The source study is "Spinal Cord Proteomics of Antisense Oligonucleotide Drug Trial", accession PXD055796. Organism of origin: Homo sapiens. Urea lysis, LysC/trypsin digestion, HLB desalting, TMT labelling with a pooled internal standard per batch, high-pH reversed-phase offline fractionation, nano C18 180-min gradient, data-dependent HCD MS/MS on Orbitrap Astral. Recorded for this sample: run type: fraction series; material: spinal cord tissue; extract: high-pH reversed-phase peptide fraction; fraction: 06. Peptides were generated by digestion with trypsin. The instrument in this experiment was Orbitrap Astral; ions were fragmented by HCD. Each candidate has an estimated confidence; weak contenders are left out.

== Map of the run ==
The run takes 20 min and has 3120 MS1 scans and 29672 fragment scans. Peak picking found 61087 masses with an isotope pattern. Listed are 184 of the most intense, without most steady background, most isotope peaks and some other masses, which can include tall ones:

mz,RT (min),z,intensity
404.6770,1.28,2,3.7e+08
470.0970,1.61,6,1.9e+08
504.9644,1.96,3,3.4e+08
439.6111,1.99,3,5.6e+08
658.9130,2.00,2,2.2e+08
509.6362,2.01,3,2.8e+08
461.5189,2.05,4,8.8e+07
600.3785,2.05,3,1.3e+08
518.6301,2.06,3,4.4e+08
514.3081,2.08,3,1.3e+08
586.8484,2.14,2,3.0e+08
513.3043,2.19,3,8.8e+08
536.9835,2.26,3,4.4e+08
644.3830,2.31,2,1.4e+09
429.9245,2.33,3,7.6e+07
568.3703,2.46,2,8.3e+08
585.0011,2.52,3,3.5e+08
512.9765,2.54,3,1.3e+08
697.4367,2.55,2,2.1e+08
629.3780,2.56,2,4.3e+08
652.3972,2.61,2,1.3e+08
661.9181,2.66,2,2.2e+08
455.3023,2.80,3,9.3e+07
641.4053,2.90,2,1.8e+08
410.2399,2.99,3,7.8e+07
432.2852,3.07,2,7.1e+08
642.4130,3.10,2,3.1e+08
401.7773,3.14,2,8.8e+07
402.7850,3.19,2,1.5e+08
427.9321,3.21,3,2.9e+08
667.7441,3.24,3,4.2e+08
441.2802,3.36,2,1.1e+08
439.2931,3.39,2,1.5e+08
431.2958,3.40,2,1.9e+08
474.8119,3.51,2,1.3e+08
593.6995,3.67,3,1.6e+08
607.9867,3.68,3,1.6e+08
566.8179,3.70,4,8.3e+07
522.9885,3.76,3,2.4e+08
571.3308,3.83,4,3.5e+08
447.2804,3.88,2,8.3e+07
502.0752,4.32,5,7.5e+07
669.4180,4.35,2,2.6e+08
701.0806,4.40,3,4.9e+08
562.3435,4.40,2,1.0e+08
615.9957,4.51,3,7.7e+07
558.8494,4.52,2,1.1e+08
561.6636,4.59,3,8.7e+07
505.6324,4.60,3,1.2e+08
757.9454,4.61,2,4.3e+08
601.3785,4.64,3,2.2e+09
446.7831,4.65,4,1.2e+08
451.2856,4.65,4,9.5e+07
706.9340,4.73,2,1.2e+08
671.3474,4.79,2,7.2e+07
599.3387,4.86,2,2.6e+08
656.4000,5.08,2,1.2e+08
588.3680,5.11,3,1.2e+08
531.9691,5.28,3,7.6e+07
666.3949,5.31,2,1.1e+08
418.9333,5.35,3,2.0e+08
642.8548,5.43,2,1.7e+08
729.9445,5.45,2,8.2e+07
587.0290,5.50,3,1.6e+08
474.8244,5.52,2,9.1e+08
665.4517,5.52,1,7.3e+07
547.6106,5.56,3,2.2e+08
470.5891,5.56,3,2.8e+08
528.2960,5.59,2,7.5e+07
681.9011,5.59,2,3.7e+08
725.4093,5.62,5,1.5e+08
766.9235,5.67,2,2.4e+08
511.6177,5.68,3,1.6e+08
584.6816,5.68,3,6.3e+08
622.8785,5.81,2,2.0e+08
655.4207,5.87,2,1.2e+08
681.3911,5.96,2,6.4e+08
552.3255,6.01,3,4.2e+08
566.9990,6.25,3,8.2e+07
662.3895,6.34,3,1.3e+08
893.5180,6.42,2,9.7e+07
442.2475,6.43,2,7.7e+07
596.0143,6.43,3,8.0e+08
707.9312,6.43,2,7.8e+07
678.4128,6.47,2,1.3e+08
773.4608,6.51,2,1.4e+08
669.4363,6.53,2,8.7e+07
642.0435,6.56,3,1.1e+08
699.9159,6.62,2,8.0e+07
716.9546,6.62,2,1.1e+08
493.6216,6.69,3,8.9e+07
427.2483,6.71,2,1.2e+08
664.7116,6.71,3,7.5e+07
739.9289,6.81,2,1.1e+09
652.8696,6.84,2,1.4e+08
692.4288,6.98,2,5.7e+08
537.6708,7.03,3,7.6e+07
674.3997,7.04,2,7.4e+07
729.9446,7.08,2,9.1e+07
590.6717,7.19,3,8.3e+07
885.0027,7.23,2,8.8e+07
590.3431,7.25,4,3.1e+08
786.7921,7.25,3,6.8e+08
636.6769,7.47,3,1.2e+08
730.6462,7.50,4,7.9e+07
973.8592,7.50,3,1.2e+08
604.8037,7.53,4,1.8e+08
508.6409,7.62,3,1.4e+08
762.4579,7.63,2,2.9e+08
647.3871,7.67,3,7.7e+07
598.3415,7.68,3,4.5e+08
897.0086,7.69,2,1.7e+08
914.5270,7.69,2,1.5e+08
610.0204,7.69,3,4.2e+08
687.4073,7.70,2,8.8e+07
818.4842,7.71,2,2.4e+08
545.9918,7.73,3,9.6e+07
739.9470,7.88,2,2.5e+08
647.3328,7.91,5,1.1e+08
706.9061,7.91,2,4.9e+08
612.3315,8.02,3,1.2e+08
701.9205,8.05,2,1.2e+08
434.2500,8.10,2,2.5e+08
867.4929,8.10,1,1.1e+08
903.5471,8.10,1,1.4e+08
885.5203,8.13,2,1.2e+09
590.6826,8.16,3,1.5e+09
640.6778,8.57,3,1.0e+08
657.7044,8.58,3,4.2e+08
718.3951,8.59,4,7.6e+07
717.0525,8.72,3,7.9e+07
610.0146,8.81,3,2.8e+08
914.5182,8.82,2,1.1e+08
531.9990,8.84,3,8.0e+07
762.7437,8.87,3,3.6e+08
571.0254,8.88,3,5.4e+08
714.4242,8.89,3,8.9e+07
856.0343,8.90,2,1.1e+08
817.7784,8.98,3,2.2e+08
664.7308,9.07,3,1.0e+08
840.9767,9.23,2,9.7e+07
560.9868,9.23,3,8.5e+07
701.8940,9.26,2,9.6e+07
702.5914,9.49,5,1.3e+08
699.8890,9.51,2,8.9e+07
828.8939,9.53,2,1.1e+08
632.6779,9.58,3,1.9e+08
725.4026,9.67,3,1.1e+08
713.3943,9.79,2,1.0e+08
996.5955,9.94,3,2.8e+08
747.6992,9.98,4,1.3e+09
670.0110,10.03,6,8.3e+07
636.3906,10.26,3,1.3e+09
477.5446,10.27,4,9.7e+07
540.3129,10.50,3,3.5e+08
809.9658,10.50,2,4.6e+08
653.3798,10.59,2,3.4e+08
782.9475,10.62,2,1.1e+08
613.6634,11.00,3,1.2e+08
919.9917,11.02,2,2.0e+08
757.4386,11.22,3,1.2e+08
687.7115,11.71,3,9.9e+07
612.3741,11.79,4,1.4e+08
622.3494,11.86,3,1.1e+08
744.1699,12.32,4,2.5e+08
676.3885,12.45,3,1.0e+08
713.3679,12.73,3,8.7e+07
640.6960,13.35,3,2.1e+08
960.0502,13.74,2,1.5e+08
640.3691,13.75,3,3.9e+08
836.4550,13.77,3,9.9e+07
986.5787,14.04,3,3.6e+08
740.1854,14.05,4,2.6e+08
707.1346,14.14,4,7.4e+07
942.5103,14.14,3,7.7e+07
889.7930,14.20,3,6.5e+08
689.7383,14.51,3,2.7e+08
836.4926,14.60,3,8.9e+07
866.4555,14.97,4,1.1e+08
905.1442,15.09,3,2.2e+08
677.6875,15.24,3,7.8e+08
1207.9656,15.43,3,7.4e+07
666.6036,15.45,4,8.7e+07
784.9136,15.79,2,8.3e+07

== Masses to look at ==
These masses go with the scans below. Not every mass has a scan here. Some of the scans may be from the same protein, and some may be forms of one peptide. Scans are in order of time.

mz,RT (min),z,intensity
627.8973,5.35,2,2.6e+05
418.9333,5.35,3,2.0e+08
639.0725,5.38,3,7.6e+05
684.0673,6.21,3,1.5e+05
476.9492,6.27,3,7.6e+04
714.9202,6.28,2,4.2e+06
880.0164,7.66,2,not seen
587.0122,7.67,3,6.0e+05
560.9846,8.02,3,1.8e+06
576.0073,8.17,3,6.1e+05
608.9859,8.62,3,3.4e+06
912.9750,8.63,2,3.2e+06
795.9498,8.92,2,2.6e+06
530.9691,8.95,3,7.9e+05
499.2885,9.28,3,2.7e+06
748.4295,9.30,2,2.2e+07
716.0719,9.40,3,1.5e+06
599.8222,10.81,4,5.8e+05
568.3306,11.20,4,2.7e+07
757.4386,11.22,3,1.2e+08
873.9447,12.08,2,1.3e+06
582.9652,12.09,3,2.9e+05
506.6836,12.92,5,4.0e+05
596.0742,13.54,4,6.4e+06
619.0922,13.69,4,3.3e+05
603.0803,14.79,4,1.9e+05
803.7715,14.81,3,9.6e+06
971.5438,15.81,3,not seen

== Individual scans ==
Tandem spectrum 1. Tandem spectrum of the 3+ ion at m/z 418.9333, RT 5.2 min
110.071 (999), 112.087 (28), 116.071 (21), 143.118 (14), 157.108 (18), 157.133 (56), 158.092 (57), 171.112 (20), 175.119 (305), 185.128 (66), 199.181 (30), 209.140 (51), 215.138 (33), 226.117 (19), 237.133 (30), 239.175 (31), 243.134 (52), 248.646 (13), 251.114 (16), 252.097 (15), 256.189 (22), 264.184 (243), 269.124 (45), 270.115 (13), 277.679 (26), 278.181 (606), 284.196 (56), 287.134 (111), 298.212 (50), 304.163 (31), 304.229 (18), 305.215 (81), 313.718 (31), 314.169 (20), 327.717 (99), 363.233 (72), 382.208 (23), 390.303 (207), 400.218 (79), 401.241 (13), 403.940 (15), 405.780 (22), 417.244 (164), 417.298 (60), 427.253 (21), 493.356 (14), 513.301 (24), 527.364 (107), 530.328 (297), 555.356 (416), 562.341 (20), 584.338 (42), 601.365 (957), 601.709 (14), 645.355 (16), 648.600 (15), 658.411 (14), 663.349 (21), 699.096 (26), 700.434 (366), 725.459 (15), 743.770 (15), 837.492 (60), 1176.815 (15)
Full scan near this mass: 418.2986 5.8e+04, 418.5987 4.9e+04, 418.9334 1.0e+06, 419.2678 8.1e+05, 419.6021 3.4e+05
Fragment ions: y1 +R = 175.119; y2 +E = 304.163; y3 +L = 417.244; y4 +I = 530.328; y5 +A = 601.365; y6 +V = 700.434; y7 +H = 837.492; b2 +(+304.21)-LH = 555.356; b2++ = 278.181; b3++ +V = 327.717; b4 +A = 725.459; b4++ = 363.233; y1-H2O = 157.108; y1-NH3 = 158.092; y2-NH3 = 287.134; y3-NH3 = 400.218; y4-NH3 = 513.301; y5-NH3 = 584.338; a1 = 390.303; a2 = 527.364; int(VA-CO) = 143.118; int(AI-CO) = 157.133; int(VA) = 171.112; int(AI) = 185.128; int(HV-CO) = 209.140; int(LE-CO) = 215.138; int(HV) = 237.133; int(LE) = 243.134; int(VAI) = 284.196; int(AIL) = 298.212; int(AILE) = 427.253; Imm-H = 110.071; Imm-R-NH3 = 112.087; intact tag = 305.215
Sequences that fit: {"(+304.21)-LHVAILER": "almost certain, 99%"}
Source protein: Plectin (PLEC, Q15149)

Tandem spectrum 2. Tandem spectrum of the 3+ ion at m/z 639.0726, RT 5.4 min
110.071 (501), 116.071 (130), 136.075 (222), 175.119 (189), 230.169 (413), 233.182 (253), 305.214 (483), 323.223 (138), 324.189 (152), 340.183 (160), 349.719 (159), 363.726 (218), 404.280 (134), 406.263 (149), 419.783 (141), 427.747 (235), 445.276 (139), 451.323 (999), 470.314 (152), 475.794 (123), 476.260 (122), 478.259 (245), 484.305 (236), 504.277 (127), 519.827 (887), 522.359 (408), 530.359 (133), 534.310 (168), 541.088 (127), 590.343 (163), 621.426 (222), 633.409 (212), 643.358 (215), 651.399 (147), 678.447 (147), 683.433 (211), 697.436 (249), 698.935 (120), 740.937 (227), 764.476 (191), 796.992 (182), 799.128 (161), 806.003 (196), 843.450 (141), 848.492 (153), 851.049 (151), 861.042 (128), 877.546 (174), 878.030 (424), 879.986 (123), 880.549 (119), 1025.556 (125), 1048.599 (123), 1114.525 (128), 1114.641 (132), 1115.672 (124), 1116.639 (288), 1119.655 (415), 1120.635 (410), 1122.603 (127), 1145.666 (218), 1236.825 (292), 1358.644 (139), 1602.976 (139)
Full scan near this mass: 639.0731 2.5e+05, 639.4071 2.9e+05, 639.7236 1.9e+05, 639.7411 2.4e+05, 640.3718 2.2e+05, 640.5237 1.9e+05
Fragment ions: y1 +K(+304.21) = 451.323; y2 +A = 522.359; y3 +E = 651.399; y4 +L = 764.476; b2++ +(+304.21)-K(+304.21)T = 419.783; b3++ +E = 484.305; b4++ +A = 519.827; b7++ +LLE = 697.436; b3-NH3++ = 475.794; precursor-NH3+++ = 633.409; intact tag = 305.214
Sequences that fit: {"(+304.21)-K(+304.21)TEALLEAK(+304.21)": "highly likely, 90%"}
Source protein: Golgin subfamily A member 4 (GOLGA4, Q13439)

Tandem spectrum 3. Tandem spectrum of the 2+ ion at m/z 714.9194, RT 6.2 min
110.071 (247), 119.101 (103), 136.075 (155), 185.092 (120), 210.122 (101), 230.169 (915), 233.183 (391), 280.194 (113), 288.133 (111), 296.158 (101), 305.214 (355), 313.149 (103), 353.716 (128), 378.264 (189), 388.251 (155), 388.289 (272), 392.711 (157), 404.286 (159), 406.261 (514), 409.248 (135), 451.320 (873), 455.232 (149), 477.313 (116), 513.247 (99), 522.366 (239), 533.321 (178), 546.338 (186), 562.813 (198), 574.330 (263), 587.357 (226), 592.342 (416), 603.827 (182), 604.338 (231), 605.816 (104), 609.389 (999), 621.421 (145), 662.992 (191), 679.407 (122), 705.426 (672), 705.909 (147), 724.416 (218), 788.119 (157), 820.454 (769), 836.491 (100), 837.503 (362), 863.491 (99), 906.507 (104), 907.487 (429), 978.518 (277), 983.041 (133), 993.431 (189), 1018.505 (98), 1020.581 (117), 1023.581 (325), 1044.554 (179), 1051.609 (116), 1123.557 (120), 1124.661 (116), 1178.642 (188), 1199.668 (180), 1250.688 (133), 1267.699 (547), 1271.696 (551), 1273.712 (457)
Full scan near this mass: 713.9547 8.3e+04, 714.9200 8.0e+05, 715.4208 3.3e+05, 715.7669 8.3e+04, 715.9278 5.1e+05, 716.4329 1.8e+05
Fragment ions: y1 +K(+304.21) = 451.320; y3 +SA = 609.389; y4 +D = 724.416; y5 +L = 837.503; y6 +W = 1023.581; b1 +(+304.21)-T = 406.261; b2 +W = 592.342; b3 +L = 705.426; b4 +D = 820.454; b5 +S = 907.487; b6 +A = 978.518; b2-H2O = 574.330; a1 = 378.264; precursor-H2O++ = 705.909; intact tag = 305.214
Sequences that fit: {"(+304.21)-TWLDSAK(+304.21)": "almost certain, 99%"}
Source protein: Protein 4.1 (EPB41, P11171)

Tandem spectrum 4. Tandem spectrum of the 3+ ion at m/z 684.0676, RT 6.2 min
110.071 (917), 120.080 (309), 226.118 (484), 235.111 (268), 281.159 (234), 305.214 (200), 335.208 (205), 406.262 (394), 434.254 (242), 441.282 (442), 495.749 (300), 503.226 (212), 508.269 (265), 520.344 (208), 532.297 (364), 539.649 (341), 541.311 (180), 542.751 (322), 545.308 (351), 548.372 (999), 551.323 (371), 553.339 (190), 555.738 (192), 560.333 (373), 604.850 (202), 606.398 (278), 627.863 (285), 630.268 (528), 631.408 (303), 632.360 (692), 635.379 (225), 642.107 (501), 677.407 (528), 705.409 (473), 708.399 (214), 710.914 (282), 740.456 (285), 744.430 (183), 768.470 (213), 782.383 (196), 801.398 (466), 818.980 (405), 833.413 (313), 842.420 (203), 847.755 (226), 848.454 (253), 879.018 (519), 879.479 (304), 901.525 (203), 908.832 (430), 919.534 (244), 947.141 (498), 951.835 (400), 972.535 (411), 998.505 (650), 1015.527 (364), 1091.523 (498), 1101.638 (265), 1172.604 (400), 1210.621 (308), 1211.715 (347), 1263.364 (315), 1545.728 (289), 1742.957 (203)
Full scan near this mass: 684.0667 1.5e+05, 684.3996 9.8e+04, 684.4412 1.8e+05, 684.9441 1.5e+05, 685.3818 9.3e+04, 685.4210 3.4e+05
Fragment ions: y2 +PK(+304.21) = 548.372; b1 +(+304.21)-T = 406.262; b4 +IEG = 705.409; b6 +IT = 919.534; y3-CH4SO = 631.408; y4-CH4SO = 768.470; b6-H2O = 901.525; b8-H2O = 1101.638; Imm-H = 110.071; intact tag = 305.214
Sequences that fit: {"(+304.21)-TIEGITVTVHM(+15.99)PK(+304.21)": "highly likely, 90%"}
Source protein: AP-3 complex subunit mu-1 (AP3M1, Q9Y2T2)

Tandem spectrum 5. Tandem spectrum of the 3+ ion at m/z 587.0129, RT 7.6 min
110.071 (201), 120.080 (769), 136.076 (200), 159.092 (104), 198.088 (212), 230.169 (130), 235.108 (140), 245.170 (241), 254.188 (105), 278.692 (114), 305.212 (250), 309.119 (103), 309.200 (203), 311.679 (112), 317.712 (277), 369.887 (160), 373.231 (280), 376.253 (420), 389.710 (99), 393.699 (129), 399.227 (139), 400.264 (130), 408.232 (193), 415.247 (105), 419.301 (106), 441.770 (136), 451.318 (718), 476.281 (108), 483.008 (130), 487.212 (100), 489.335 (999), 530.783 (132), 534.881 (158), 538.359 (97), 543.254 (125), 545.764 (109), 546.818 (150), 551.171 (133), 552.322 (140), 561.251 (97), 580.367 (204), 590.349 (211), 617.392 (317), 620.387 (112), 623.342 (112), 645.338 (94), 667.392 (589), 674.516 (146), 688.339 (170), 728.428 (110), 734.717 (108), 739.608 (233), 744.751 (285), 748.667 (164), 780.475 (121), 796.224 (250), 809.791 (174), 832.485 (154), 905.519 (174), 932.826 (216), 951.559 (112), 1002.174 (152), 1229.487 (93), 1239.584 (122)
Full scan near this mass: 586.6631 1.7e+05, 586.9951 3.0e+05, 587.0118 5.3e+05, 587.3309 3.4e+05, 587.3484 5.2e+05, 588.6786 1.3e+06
Fragment ions: y1 +K(+304.21) = 451.318; y2 +E = 580.367; y3 +S = 667.392; y4 +L = 780.475; b1 +(+304.21)-A = 376.253; b2 +L = 489.335; b3 +Q = 617.392; b5 +QS = 832.485; b4-NH3 = 728.428; Imm-F = 120.080; intact tag = 305.212
Sequences that fit: {"(+304.21)-ALQQSFLSEK(+304.21)": "almost certain, 99%"}
Source protein: Plectin (PLEC, Q15149)

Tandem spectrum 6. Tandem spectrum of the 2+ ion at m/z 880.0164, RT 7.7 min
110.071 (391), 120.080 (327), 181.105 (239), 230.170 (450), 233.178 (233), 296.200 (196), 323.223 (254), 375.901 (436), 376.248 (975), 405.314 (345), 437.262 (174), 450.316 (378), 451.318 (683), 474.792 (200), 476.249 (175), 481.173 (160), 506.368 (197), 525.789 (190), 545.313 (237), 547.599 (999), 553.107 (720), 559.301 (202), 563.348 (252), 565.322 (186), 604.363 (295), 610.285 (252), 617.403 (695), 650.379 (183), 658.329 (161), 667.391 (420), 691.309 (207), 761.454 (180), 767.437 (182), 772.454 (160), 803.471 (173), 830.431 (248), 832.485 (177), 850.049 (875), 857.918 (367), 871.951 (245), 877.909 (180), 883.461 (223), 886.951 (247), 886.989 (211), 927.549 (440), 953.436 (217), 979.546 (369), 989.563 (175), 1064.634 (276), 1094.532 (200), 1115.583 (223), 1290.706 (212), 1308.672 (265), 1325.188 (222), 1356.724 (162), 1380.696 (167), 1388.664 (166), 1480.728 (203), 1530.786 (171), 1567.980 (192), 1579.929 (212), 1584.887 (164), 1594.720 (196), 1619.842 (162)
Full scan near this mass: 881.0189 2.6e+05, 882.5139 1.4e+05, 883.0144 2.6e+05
The same neutral mass as scan 5, in a different charge state and at about the same time. Shared peaks include that scan's b1, b3, b5, y1 and y3.
Fragment ions: y1 +K(+304.21) = 451.318; y3 +SE = 667.391; y5 +FL = 927.549; b1 +(+304.21)-A = 376.248; b3 +LQ = 617.403; b5 +QS = 832.485; b6 +F = 979.546; y3-NH3 = 650.379; b9-H2O = 1290.706; int(QSFL) = 476.249; Imm-F = 120.080
Sequences that fit: {"(+304.21)-ALQQSFLSEK(+304.21)": "almost certain, 98%"}
Source protein: Plectin (PLEC, Q15149)

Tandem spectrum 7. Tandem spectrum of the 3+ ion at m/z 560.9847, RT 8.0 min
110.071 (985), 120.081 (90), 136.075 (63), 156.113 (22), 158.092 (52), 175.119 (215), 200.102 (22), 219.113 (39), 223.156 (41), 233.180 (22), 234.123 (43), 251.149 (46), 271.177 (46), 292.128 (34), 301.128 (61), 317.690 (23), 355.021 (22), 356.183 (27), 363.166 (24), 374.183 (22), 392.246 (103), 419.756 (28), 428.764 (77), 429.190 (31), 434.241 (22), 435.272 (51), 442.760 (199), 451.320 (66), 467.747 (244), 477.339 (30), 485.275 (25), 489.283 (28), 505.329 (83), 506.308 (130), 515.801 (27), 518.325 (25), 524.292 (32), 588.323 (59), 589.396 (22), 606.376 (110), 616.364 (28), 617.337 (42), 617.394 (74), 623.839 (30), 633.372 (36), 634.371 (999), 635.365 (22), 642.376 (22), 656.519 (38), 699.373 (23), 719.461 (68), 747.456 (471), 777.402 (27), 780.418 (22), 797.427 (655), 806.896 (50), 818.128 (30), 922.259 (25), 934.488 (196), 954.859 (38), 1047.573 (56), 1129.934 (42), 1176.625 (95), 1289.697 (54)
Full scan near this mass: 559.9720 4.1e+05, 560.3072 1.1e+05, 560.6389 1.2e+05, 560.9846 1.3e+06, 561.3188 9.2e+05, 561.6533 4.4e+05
Fragment ions: y1 +R = 175.119; y3 +FL = 435.272; y4 +A = 506.308; y5++ +Q = 317.690; y6 +Y = 797.427; y7 +H = 934.488; y7++ = 467.747; y9 +EL = 1176.625; y10 +L = 1289.697; b1 +(+304.21)-S = 392.246; b2 +L = 505.329; b3 +E = 634.371; b4 +L = 747.456; b5++ +H = 442.760; b6 +Y = 1047.573; b6++ = 524.292; b7++ +Q = 588.323; b8++ +A = 623.839; y1-NH3 = 158.092; y2-NH3 = 271.177; y4-NH3 = 489.283; y5-NH3 = 617.337; b3-H2O = 616.364; a2 = 477.339; a3 = 606.376; a4 = 719.461; int(QA) = 200.102; int(AF) = 219.113; int(LH-CO) = 223.156; int(LH) = 251.149; int(YQ) = 292.128; int(HY) = 301.128; int(YQA) = 363.166; int(HYQ) = 429.190; Imm-H = 110.071; Imm-F = 120.081; Imm-Y = 136.075
Sequences that fit: {"(+304.21)-SLELHYQAFLR": "almost certain, 99%"}
Source protein: Plectin (PLEC, Q15149)

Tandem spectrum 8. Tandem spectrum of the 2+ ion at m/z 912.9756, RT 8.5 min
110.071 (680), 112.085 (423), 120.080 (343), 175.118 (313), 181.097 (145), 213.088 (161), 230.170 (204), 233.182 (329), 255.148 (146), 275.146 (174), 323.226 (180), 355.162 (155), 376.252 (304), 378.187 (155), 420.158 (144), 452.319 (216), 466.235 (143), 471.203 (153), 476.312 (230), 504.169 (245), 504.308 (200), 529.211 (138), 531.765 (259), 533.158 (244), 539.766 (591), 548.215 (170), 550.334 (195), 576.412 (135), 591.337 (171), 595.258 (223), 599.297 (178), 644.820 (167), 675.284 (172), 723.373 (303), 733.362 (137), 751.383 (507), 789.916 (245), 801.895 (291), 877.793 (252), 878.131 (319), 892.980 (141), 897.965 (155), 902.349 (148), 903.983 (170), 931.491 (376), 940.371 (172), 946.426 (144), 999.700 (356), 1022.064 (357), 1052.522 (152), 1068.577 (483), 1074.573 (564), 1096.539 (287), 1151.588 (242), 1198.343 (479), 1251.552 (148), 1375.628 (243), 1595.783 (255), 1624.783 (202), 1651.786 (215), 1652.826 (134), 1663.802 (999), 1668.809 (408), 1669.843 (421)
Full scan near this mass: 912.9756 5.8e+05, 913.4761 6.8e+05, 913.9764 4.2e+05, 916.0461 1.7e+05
Fragment ions: y1 +R = 175.118; y9 = 1074.573; b1 +(+304.21)-A = 376.252; b2 +Q = 504.308; b3 +S = 591.337; b4 +C(+57.02) = 751.383; b7 +PTF = 1096.539; y2-NH3 = 255.148; y5-NH3 = 599.297; b4-H2O = 733.362; a2 = 476.312; a4 = 723.373; precursor-H2O++ = 903.983; Imm-R-NH3 = 112.085; Imm-F = 120.080
Sequences that fit: {"(+304.21)-AQSC(+57.02)PTFLC(+57.02)ALPR": "almost certain, 99%"}
Source protein: ATP synthase mitochondrial F1 complex assembly factor 1 (ATPAF1, Q5TC12)

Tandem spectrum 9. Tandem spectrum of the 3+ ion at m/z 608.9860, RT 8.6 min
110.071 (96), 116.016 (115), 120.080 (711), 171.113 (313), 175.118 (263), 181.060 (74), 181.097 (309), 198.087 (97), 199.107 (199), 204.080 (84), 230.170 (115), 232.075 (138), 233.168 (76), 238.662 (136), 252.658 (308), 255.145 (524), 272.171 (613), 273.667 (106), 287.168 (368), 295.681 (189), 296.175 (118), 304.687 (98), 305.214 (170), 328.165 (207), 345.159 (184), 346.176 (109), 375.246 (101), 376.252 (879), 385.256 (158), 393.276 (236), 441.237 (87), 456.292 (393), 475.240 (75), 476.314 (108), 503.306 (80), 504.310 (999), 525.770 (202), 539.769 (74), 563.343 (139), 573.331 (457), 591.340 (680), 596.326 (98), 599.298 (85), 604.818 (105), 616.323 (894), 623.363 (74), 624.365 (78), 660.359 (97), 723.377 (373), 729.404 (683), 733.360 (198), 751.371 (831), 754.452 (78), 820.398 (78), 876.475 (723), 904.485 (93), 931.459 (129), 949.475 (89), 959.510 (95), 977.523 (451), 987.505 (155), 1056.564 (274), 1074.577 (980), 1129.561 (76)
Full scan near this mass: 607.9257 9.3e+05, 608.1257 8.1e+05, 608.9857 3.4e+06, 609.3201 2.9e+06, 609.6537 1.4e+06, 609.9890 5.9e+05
Same neutral mass as scan 8, in a different charge state and at about the same time. The peaks in common include that scan's b1, b2, b3, b4, y1 and y9.
Fragment ions: y1 +R = 175.118; y2 +P = 272.171; y3 +L = 385.256; y4 +A = 456.292; y5 +C(+57.02) = 616.323; y6 +L = 729.404; y7 +F = 876.475; y8 +T = 977.523; y9 +P = 1074.577; b1 +(+304.21)-A = 376.252; b2 +Q = 504.310; b3 +S = 591.340; b4 +C(+57.02) = 751.371; b6 +PT = 949.475; y2-NH3 = 255.145; y5-NH3 = 599.298; y8-H2O = 959.510; y9-H2O = 1056.564; b3-H2O = 573.331; b4-H2O = 733.360; b6-H2O = 931.459; a2 = 476.314; a3 = 563.343; a4 = 723.377; int(PT-CO) = 171.113; int(PT-H2O) = 181.097; int(PT) = 199.107; int(C(+57.02)A-CO) = 204.080; int(C(+57.02)A) = 232.075; int(PTF-H2O) = 328.165; int(LC(+57.02)A) = 345.159; int(PTF) = 346.176; Imm-F = 120.080; intact tag = 305.214
Sequences that fit: {"(+304.21)-AQSC(+57.02)PTFLC(+57.02)ALPR": "almost certain, 99%"}
Source protein: ATP synthase mitochondrial F1 complex assembly factor 1 (ATPAF1, Q5TC12)

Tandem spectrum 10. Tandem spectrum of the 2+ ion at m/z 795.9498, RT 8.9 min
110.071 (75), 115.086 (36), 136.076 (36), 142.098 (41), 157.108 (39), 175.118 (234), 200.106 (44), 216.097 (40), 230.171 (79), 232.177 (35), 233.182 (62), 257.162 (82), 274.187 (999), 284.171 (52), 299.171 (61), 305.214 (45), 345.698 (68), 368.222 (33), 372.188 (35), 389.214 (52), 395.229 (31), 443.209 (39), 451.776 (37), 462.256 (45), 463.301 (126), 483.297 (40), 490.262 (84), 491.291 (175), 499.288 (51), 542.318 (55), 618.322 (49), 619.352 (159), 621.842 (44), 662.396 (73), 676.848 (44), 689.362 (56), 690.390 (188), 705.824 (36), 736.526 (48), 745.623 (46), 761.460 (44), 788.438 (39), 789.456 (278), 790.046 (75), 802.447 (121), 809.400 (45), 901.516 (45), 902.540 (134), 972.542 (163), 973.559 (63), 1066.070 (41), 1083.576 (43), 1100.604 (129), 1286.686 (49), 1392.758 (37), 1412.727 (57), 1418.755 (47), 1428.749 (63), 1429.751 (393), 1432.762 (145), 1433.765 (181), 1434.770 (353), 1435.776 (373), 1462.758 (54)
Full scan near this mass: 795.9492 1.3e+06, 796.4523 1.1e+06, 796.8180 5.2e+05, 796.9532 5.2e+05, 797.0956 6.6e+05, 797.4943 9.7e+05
Fragment ions: y1 +R = 175.118; y2 +V = 274.187; y3 +D = 389.214; y4 +T = 490.262; y5 +Q = 618.322; y6 +A = 689.362; y7 +L = 802.447; y8 +V = 901.516; y9 +A = 972.542; y10 +Q = 1100.604; b1 +(+304.21)-W = 491.291; b2 +Q = 619.352; b3 +A = 690.390; b4 +V = 789.456; b5 +L = 902.540; y1-H2O = 157.108; y2-NH3 = 257.162; y3-NH3 = 372.188; y10-NH3 = 1083.576; a1 = 463.301; a3 = 662.396; a4 = 761.460; int(QAV) = 299.171; intact tag = 305.214
Sequences that fit: {"(+304.21)-WQAVLAQTDVR": "almost certain, 99%"}
Source protein: Plectin (PLEC, Q15149)

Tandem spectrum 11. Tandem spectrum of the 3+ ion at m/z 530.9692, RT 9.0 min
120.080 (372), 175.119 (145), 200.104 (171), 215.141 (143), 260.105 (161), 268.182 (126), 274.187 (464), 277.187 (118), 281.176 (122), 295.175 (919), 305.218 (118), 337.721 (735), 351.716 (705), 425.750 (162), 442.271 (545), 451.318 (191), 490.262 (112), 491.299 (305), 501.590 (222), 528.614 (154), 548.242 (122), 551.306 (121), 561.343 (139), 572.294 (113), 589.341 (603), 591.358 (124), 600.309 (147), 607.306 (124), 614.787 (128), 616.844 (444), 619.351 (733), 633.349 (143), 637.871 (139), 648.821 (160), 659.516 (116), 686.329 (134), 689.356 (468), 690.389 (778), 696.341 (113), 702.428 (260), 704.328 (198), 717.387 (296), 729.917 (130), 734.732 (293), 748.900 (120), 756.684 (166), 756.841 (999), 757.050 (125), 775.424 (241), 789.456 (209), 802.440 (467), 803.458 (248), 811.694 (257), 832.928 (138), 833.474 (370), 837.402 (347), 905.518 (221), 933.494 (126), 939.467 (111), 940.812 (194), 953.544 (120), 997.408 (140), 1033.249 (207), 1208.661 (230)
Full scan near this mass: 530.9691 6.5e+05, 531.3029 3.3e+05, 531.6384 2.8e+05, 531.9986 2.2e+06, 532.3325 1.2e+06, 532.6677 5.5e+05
Same neutral mass as scan 10, in a different charge state and at about the same time. The peaks in common include that scan's b2, b3, b4, y1, y2, y4, y6 and y7.
Fragment ions: y1 +R = 175.119; y2 +V = 274.187; y4 +TD = 490.262; y6 +AQ = 689.356; y7 +L = 802.440; b2 +(+304.21)-WQ = 619.351; b3 +A = 690.389; b4 +V = 789.456; y5-H2O = 600.309; a2 = 591.358
Sequences that fit: {"(+304.21)-WQAVLAQTDVR": "almost certain, 99%"}
Source protein: Plectin (PLEC, Q15149)

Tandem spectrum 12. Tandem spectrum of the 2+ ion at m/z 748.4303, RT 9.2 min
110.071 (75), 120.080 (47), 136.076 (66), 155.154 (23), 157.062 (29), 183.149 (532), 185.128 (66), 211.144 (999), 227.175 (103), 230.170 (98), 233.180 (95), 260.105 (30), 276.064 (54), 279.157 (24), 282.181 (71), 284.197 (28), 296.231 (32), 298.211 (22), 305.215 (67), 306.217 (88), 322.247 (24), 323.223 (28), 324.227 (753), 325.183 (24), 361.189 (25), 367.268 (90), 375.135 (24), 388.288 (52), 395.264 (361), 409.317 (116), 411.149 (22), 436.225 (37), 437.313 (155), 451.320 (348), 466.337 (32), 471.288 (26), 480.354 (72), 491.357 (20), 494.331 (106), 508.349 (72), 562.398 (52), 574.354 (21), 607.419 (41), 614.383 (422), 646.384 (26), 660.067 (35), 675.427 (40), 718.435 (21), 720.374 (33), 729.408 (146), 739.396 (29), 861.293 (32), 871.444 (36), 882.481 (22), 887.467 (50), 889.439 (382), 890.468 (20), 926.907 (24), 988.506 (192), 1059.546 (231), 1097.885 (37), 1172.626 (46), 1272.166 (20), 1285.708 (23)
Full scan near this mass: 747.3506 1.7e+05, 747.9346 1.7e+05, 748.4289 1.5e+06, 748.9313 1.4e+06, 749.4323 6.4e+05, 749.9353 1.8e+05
Fragment ions: y1 +K(+304.21) = 451.320; y2 +Y = 614.383; y3 +D = 729.408; y4 +C(+57.02) = 889.439; y5 +V = 988.506; y6 +A = 1059.546; y7 +L = 1172.626; y8 +L = 1285.708; b2 +LP = 211.144; b3 +L = 324.227; b4 +L = 437.313; b5 +A = 508.349; b6 +V = 607.419; b8 +C(+57.02)D = 882.481; b3-H2O = 306.217; a2 = 183.149; a3 = 296.231; a4 = 409.317; a5 = 480.354; int(LA) = 185.128; int(LL) = 227.175; int(VC(+57.02)) = 260.105; int(C(+57.02)D) = 276.064; int(LAV) = 284.197; int(LLA) = 298.211; int(VC(+57.02)D) = 375.135; int(PLLA) = 395.264; int(PLLAV) = 494.331; Imm-Y = 136.076; intact tag = 305.215
Sequences that fit: {"LPLLAVC(+57.02)DYK(+304.21)": "almost certain, 99%"}
Source protein: Plectin (PLEC, Q15149)

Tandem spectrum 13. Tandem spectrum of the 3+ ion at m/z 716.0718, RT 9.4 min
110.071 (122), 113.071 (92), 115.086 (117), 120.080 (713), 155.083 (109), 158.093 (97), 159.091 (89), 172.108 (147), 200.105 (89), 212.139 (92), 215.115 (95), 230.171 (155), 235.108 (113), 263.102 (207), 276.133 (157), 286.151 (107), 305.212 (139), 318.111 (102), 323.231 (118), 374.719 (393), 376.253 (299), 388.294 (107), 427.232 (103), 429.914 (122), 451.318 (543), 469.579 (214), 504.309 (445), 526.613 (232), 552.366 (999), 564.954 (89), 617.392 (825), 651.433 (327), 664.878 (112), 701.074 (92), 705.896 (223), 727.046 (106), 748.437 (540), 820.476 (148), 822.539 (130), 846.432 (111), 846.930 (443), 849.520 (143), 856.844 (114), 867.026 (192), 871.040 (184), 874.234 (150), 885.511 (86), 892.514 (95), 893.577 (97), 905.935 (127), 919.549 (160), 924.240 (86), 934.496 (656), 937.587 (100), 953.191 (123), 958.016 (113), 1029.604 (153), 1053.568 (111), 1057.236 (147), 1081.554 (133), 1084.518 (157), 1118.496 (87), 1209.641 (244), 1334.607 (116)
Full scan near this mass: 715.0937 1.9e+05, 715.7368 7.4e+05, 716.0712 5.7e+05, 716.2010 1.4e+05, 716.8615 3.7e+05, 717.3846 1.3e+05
Fragment ions: y1 +K(+304.21) = 451.318; y2 +T = 552.366; y3 +V = 651.433; b1 +(+304.21)-A = 376.253; b2 +Q = 504.309; b3 +L = 617.392; b4 +M = 748.437; b6 +AD = 934.496; b7 +F = 1081.554; a7 = 1053.568; int(DF-CO) = 235.108; int(DF) = 263.102; int(MAD) = 318.111; Imm-F = 120.080; intact tag = 305.212
Sequences that fit: {"(+304.21)-AQLMADFQ(+0.98)AGRVTK(+304.21) isolated at M+1": "highly likely, 85%"}
Source protein: Plectin (PLEC, Q15149)

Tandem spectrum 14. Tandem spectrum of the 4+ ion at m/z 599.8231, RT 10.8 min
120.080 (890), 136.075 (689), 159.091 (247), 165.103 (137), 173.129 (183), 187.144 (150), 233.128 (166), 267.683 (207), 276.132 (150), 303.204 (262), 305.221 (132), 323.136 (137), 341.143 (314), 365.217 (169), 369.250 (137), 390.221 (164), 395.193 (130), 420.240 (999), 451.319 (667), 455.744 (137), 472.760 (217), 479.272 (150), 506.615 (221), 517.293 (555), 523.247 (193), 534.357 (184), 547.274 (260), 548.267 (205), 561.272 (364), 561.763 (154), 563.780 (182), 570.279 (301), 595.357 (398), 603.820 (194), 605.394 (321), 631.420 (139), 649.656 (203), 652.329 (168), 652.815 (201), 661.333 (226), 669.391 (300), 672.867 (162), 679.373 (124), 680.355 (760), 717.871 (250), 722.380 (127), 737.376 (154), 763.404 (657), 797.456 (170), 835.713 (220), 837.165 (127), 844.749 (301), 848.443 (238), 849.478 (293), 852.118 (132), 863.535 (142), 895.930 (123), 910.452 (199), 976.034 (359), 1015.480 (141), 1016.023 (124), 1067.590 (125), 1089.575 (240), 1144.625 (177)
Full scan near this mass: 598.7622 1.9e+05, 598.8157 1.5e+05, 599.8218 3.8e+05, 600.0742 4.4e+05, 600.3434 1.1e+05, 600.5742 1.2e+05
Fragment ions: y1 +K(+304.21) = 451.319; y3 +AM(+15.99) = 669.391; y4 +Q = 797.456; y5++ +F = 472.760; y7 +SL = 1144.625; b1 +(+304.21)-D = 420.240; b2 +P = 517.293; b3 +Y = 680.355; b5 +TE = 910.452; y2-CH4SO = 534.357; y3-CH4SO = 605.394; Imm-F = 120.080; Imm-Y = 136.075
Sequences that fit: {"(+304.21)-DPYTEQTISLFQAM(+15.99)K(+304.21)": "almost certain, 99%"}
Source protein: Plectin (PLEC, Q15149)

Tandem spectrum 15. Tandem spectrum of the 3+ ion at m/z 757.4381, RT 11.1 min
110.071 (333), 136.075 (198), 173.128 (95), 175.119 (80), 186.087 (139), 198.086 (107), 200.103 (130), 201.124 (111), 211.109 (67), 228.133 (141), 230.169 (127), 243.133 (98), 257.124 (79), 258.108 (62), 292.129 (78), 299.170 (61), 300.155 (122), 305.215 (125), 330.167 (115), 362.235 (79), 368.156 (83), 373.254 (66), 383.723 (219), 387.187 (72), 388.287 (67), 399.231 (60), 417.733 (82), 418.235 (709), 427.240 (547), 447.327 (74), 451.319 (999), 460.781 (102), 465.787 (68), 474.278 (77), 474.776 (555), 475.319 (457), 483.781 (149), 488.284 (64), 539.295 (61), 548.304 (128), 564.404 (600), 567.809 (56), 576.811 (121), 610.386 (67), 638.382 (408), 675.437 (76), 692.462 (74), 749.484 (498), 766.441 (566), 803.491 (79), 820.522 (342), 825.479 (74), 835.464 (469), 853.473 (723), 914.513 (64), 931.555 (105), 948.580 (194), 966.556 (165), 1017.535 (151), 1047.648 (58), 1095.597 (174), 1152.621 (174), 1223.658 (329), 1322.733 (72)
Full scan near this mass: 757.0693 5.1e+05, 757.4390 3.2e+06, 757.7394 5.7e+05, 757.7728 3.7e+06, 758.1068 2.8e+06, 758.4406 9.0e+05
Fragment ions: y1 +K(+304.21) = 451.319; y2 +L = 564.404; y3 +Q = 692.462; y4 +G = 749.484; y5 +A = 820.522; y6 +Q = 948.580; y7 +V = 1047.648; b1 +(+304.21)-G = 362.235; b2 +I = 475.319; b3 +Y = 638.382; b4 +Q = 766.441; b5 +S = 853.473; b6 +L = 966.556; b7 +E = 1095.597; b8 +G = 1152.621; b9 +A = 1223.658; b10 +V = 1322.733; y3-NH3 = 675.437; y5-NH3 = 803.491; y6-NH3 = 931.555; b5-H2O = 835.464; a2 = 447.327; a3 = 610.386; a5 = 825.479; int(SL-CO) = 173.128; int(GQ) = 186.087; int(QA) = 200.103; int(SL) = 201.124; int(VQ) = 228.133; int(LE) = 243.133; int(QAG) = 257.124; int(EGA) = 258.108; int(YQ) = 292.129; int(AVQ) = 299.170; int(LEG) = 300.155; int(SLE) = 330.167; int(SLEG) = 387.187; Imm-Y = 136.075; intact tag = 305.215
Sequences that fit: {"(+304.21)-GIYQSLEGAVQAGQLK(+304.21)": "almost certain, 99%"}
Source protein: Plectin (PLEC, Q15149)

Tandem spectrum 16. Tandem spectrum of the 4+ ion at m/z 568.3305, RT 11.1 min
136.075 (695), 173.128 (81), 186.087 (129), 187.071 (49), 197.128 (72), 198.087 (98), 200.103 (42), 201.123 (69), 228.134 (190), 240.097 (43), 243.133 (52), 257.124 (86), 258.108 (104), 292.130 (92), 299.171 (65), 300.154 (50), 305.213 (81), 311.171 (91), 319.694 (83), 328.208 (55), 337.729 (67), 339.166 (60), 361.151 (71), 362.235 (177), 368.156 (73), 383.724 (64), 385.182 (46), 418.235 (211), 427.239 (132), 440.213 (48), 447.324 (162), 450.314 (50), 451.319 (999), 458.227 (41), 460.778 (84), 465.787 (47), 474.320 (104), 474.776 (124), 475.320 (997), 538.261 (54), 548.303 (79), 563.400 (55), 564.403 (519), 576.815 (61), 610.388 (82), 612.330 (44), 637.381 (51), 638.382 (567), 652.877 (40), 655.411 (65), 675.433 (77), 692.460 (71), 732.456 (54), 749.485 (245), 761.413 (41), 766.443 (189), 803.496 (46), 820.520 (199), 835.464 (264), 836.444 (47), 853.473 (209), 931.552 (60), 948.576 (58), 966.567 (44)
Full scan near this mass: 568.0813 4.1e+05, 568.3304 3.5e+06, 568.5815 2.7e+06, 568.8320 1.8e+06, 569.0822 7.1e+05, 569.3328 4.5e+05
The same neutral mass as scan 15, in a different charge state and at about the same time. Shared peaks include scan 15's b4, b5, y1, y2, y3, y4, y5 and y6.
Fragment ions: y1 +K(+304.21) = 451.319; y2 +L = 564.403; y3 +Q = 692.460; y4 +G = 749.485; y5 +A = 820.520; y6 +Q = 948.576; y10++ = 652.877; b1 +(+304.21)-G = 362.235; b2 +I = 475.320; b3 +Y = 638.382; b4 +Q = 766.443; b5 +S = 853.473; y3-NH3 = 675.433; y4-NH3 = 732.456; y5-NH3 = 803.496; y6-NH3 = 931.552; b5-H2O = 835.464; b5-NH3 = 836.444; a2 = 447.324; a3 = 610.388; int(SL-CO) = 173.128; int(GQ) = 186.087; int(EG) = 187.071; int(QA) = 200.103; int(SL) = 201.123; int(VQ) = 228.134; int(EGA-H2O) = 240.097; int(LE) = 243.133; int(QAG) = 257.124; int(EGA) = 258.108; int(YQ) = 292.130; int(AVQ) = 299.171; int(LEG) = 300.154; int(QAGQ) = 385.182; int(QSLE) = 458.227; Imm-Y = 136.075; intact tag = 305.213
Sequences that fit: {"(+304.21)-GIYQSLEGAVQAGQLK(+304.21)": "almost certain, 99%"}
Source protein: Plectin (PLEC, Q15149)

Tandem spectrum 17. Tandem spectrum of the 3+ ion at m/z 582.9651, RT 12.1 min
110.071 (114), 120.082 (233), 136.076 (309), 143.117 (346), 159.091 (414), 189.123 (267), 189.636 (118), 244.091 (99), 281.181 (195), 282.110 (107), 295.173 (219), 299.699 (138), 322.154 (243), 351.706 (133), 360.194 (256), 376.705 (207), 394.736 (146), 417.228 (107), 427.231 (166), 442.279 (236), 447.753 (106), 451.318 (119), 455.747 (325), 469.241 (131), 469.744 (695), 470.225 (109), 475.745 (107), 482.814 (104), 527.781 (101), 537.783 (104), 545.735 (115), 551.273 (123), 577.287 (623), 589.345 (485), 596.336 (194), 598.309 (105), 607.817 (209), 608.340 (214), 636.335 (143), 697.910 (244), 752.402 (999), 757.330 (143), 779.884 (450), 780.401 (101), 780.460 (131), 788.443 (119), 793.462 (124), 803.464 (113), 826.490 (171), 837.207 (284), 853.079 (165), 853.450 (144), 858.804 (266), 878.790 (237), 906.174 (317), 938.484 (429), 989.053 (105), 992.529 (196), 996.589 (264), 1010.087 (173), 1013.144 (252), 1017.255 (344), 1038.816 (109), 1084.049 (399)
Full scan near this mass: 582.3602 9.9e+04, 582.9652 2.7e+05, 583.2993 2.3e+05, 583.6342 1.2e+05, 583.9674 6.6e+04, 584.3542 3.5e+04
Fragment ions: y2 +GI = 189.123; b2 +(+304.21)-HF = 589.345; b2++ = 295.173; b3 +Y = 752.402; b3++ = 376.705; b4 +W = 938.484; b4++ = 469.744; b5++ +Y = 551.273; b6++ +L = 607.817; b9++ +TNE = 779.884; precursor-NH3+++ = 577.287; int(NE) = 244.091; Imm-H = 110.071; Imm-F = 120.082; Imm-Y = 136.076; Imm-W = 159.091
Sequences that fit: {"(+304.21)-HFYWYLTNEGI": "almost certain, 99%"}
Source protein: Plectin (PLEC, Q15149) (or a close relative)

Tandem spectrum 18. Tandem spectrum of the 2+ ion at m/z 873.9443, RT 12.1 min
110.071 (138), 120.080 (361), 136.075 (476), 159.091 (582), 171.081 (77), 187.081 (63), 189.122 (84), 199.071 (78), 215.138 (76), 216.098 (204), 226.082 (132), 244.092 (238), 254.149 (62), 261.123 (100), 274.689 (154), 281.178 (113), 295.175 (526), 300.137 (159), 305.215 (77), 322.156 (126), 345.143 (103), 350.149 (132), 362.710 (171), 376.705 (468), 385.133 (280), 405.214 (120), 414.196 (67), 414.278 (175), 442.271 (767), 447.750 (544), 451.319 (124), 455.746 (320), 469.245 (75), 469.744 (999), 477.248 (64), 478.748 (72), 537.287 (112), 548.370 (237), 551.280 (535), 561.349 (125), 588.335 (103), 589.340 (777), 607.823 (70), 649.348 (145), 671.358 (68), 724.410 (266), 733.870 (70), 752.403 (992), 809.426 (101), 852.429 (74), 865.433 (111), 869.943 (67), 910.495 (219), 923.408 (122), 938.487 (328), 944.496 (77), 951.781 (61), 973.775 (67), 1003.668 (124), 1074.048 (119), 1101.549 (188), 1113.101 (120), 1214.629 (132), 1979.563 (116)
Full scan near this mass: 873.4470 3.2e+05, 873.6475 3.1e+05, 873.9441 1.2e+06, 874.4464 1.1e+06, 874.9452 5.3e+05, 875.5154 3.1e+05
Same neutral mass as scan 17, at another charge and at about the same time. Recurring here: scan 17's b2, b3, b4, b5++, b6++ and y2.
Fragment ions: y2 +GI = 189.122; b1 +(+304.21)-H = 442.271; b2 +F = 589.340; b3 +Y = 752.403; b4 +W = 938.487; b5 +Y = 1101.549; b5++ = 551.280; b6 +L = 1214.629; b6++ = 607.823; y4-H2O = 414.196; b7-H2O++ = 649.348; a1 = 414.278; a2 = 561.349; a3 = 724.410; precursor-NH3++ = 865.433; int(LT) = 215.138; int(TN) = 216.098; int(NE-H2O) = 226.082; int(NE) = 244.092; int(YW-CO) = 322.156; int(YW) = 350.149; Imm-H = 110.071; Imm-F = 120.080; Imm-Y = 136.075; Imm-W = 159.091; intact tag = 305.215
Sequences that fit: {"(+304.21)-HFYWYLTNEGI": "almost certain, 99%"}
Source protein: Plectin (PLEC, Q15149) (or a close relative)

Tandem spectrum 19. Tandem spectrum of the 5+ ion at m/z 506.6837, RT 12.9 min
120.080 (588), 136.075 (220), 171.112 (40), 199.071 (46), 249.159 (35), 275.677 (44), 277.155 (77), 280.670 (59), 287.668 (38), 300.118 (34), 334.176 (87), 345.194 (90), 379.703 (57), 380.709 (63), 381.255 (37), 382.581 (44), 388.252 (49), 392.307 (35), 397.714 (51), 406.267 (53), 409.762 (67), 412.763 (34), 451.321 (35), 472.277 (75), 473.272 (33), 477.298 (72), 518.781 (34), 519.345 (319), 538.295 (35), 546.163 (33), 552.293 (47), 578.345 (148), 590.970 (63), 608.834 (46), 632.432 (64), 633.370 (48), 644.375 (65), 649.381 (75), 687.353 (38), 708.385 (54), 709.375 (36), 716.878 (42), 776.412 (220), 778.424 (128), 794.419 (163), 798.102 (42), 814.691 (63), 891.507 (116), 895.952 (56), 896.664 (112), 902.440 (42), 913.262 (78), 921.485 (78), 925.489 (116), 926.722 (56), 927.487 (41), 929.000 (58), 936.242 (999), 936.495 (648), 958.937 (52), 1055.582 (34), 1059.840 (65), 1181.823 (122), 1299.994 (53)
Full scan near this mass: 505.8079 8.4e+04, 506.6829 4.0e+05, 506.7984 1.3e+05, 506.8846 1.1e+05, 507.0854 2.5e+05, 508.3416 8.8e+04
Fragment ions: y1 +K(+304.21) = 451.321; y3 +DT(-18.01) = 649.381; y4 +E = 778.424; y5 +L = 891.507; b1 +(+304.21)-T = 406.267; b2 +L = 519.345; b3 +L = 632.432; y4-H2O++ = 380.709; y6-H2O++ = 518.781; y11-NH3++ = 776.412; int(GIY) = 334.176; Imm-Y = 136.075
Sequences that fit: {"(+304.21)-TLLQGSGC(+57.02)LAGIYLEDT(-18.01)K(+304.21)": "less likely, 20%", "(+304.21)-TLLQGSGC(+57.02)LAGIYLED(-18.01)TK(+304.21)": "less likely, 10%"}
Source protein: Plectin (PLEC, Q15149), if the peptide is right

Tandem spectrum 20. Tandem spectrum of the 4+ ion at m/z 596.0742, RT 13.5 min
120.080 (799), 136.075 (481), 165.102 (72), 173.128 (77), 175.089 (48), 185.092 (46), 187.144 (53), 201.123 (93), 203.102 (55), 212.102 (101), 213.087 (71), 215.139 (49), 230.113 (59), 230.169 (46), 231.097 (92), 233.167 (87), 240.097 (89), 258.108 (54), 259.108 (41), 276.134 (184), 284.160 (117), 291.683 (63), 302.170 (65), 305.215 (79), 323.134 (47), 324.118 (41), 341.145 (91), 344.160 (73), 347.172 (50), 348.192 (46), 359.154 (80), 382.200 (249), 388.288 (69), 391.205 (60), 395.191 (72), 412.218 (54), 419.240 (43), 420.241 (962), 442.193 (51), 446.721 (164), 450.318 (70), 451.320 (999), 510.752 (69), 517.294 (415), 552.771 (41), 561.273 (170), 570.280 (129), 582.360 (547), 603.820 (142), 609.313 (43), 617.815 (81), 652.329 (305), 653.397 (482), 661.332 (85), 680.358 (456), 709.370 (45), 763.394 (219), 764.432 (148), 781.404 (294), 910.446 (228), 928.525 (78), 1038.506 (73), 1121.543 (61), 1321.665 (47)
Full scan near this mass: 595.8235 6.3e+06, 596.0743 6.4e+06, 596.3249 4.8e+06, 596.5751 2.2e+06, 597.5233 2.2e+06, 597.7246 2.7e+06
Fragment ions: y1 +K(+304.21) = 451.320; y2 +M = 582.360; y2++ = 291.683; y3 +A = 653.397; y5 +FQ = 928.525; b1 +(+304.21)-D = 420.241; b2 +P = 517.294; b3 +Y = 680.358; b4 +T = 781.404; b5 +E = 910.446; b6 +Q = 1038.506; y4-NH3 = 764.432; b4-H2O = 763.394; b7-H2O = 1121.543; b9-H2O = 1321.665; int(IS-CO) = 173.128; int(TI-CO) = 187.144; int(IS) = 201.123; int(TE-CO) = 203.102; int(QT-H2O) = 212.102; int(TE-H2O) = 213.087; int(TI) = 215.139; int(QT) = 230.113; int(TE) = 231.097; int(EQ-H2O) = 240.097; int(EQ) = 258.108; int(FQ) = 276.134; int(TIS-H2O) = 284.160; int(TIS) = 302.170; int(TEQ-H2O) = 341.145; int(FQA) = 347.172; int(SLF) = 348.192; int(TEQ) = 359.154; Imm-F = 120.080; Imm-Y = 136.075; intact tag = 305.215
Sequences that fit: {"(+304.21)-DPYTEQTISLFQAMK(+304.21) isolated at M+1": "almost certain, 99%"}
Source protein: Plectin (PLEC, Q15149)

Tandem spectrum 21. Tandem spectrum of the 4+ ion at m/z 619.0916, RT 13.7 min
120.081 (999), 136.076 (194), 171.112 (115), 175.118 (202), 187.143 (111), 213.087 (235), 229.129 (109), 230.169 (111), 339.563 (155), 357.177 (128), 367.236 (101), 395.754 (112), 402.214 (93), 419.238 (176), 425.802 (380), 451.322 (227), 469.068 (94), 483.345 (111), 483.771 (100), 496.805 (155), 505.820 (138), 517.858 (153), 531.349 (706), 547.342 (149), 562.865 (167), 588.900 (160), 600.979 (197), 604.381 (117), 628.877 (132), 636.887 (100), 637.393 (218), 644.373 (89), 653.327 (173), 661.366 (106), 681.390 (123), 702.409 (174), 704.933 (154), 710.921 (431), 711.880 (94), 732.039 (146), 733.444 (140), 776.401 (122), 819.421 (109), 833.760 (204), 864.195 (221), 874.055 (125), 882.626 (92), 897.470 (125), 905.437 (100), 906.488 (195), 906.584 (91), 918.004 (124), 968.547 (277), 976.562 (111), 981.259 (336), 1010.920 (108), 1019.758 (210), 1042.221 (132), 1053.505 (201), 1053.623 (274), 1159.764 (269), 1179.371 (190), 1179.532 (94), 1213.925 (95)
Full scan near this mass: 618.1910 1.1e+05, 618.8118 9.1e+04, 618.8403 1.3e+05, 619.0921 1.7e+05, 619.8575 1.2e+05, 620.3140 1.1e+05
Fragment ions: y1 +R = 175.118; y3 +PF = 419.238; y5 +LE = 661.366; y6 +D = 776.401; y7 +E = 905.437; b2++ +(+304.21)-K(+304.21)I = 425.802; b4++ +PN = 531.349; b6++ +PD = 637.393; b7++ +F = 710.921; b10++ +FED = 906.488; y3-NH3 = 402.214; b6-NH3++ = 628.877; b7-NH3++ = 702.409; Imm-F = 120.081
Sequences that fit: {"(+304.21)-K(+304.21)IPNPDFFEDLEPFR isolated at M+1": "almost certain, 99%"}
Source protein: Calnexin (CANX, P27824)

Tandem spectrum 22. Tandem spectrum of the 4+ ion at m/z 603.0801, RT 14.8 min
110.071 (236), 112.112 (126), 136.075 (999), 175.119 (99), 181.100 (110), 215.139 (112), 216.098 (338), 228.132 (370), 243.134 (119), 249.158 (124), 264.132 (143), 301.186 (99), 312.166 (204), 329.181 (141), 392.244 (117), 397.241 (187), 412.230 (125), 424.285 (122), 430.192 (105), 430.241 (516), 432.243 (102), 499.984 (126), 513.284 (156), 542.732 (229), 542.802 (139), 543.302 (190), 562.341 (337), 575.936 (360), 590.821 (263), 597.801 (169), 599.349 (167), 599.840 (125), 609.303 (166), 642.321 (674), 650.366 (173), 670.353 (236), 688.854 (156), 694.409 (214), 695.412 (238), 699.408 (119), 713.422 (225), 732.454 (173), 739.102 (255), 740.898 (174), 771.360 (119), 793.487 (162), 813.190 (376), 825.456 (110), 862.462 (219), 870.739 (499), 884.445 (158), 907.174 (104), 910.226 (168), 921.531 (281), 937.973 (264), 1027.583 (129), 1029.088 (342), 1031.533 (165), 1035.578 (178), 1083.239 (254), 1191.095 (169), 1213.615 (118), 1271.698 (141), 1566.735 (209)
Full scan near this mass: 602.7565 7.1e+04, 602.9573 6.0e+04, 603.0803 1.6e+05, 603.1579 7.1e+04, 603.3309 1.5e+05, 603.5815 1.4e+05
Fragment ions: y1 +R = 175.119; y4 +TPG = 430.241; y6 +PD = 642.321; y7 +E = 771.360; y8 +I = 884.445; b3 +(+304.21)-FLE = 694.409; b4 +V = 793.487; b5 +Q = 921.531; y3-NH3 = 312.166; y4-H2O = 412.230; y5-H2O++ = 264.132; y12-H2O++ = 597.801; a1 = 424.285; int(TGG) = 216.098; int(GGL) = 228.132; int(LTGG) = 329.181; Imm-Y = 136.075
Sequences that fit: {"(+304.21)-FLEVQYLTGGLIEPDTPGR": "highly likely, 90%"}
Source protein: Plectin (PLEC, Q15149)

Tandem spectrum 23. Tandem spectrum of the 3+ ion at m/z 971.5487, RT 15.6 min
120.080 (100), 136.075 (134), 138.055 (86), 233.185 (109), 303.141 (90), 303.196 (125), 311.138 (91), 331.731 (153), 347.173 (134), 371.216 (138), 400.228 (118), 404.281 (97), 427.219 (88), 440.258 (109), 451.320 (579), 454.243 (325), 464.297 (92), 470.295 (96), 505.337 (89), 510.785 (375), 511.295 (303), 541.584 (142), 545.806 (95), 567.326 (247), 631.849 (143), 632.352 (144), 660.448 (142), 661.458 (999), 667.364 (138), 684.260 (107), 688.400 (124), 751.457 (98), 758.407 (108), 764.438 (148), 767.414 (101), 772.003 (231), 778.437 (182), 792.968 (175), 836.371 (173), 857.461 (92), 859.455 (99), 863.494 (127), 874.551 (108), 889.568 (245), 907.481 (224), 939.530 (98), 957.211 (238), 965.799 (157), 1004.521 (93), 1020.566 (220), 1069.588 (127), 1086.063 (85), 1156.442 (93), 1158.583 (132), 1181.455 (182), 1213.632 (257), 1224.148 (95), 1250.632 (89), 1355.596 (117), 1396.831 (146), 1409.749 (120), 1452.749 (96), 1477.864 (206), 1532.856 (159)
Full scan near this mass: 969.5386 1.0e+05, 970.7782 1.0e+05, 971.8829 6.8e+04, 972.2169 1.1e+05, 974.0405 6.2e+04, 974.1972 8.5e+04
Fragment ions: y1 +K(+304.21) = 451.320; y3 +PI = 661.458; y5 +ID = 889.568; b5 = 778.437; b6 +E = 907.481; b7 +L = 1020.566; Imm-F = 120.080; Imm-Y = 136.075
Sequences that fit: {"(+304.21)-PGTAFELLEAQAATGYVIDPIK(+304.21)": "highly likely, 90%"}
Source protein: Plectin (PLEC, Q15149)

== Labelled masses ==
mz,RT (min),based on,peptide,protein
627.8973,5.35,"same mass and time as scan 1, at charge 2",(+304.21)-LHVAILER,PLEC
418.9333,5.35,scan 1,(+304.21)-LHVAILER,PLEC
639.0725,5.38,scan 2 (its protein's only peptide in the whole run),(+304.21)-K(+304.21)TEALLEAK(+304.21),GOLGA4 (rests on one peptide)
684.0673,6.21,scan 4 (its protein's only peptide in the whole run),(+304.21)-TIEGITVTVHM(+15.99)PK(+304.21),AP3M1 (rests on one peptide)
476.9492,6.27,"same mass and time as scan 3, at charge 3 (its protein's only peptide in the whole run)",(+304.21)-TWLDSAK(+304.21),EPB41 (rests on one peptide)
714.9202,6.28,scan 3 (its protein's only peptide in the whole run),(+304.21)-TWLDSAK(+304.21),EPB41 (rests on one peptide)
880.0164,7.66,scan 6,(+304.21)-ALQQSFLSEK(+304.21),PLEC
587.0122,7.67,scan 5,(+304.21)-ALQQSFLSEK(+304.21),PLEC
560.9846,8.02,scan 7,(+304.21)-SLELHYQAFLR,PLEC
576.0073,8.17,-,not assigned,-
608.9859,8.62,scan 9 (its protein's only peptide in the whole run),(+304.21)-AQSC(+57.02)PTFLC(+57.02)ALPR,ATPAF1 (rests on one peptide)
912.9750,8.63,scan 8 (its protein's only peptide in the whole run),(+304.21)-AQSC(+57.02)PTFLC(+57.02)ALPR,ATPAF1 (rests on one peptide)
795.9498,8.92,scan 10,(+304.21)-WQAVLAQTDVR,PLEC
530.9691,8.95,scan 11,(+304.21)-WQAVLAQTDVR,PLEC
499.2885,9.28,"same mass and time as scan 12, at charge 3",LPLLAVC(+57.02)DYK(+304.21),PLEC
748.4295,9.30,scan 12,LPLLAVC(+57.02)DYK(+304.21),PLEC
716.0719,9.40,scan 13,(+304.21)-AQLMADFQ(+0.98)AGRVTK(+304.21) isolated at M+1,PLEC
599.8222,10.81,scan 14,(+304.21)-DPYTEQTISLFQAM(+15.99)K(+304.21),PLEC
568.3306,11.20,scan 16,(+304.21)-GIYQSLEGAVQAGQLK(+304.21),PLEC
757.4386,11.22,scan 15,(+304.21)-GIYQSLEGAVQAGQLK(+304.21),PLEC
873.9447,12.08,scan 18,(+304.21)-HFYWYLTNEGI,PLEC (or a close relative)
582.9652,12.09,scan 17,(+304.21)-HFYWYLTNEGI,PLEC (or a close relative)
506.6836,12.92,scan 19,(+304.21)-TLLQGSGC(+57.02)LAGIYLEDT(-18.01)K(+304.21) (only a guess),"PLEC, if the peptide is right"
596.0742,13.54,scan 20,(+304.21)-DPYTEQTISLFQAMK(+304.21) isolated at M+1,PLEC
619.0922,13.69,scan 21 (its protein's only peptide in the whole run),(+304.21)-K(+304.21)IPNPDFFEDLEPFR isolated at M+1,CANX (rests on one peptide)
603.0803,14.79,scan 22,(+304.21)-FLEVQYLTGGLIEPDTPGR,PLEC
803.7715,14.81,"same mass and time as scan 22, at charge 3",(+304.21)-FLEVQYLTGGLIEPDTPGR,PLEC
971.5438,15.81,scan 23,(+304.21)-PGTAFELLEAQAATGYVIDPIK(+304.21),PLEC

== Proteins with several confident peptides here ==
- Scans 1, 5, 6, 7, 10, 11, 12, 13, 14, 15, 16, 17, 18, 20, 22 and 23: 11 peptides of Plectin (PLEC, Q15149). These scans cover residues 69-79, 478-493, 510-517, 944-953, 1065-1075, 1325-1335, 2627-2636, 3739-3752, 3910-3924, 4097-4118 and 4524-4542 of its 4684 residues. 1 of the peptides could also come from a close relative. Scan 19 may belong here too.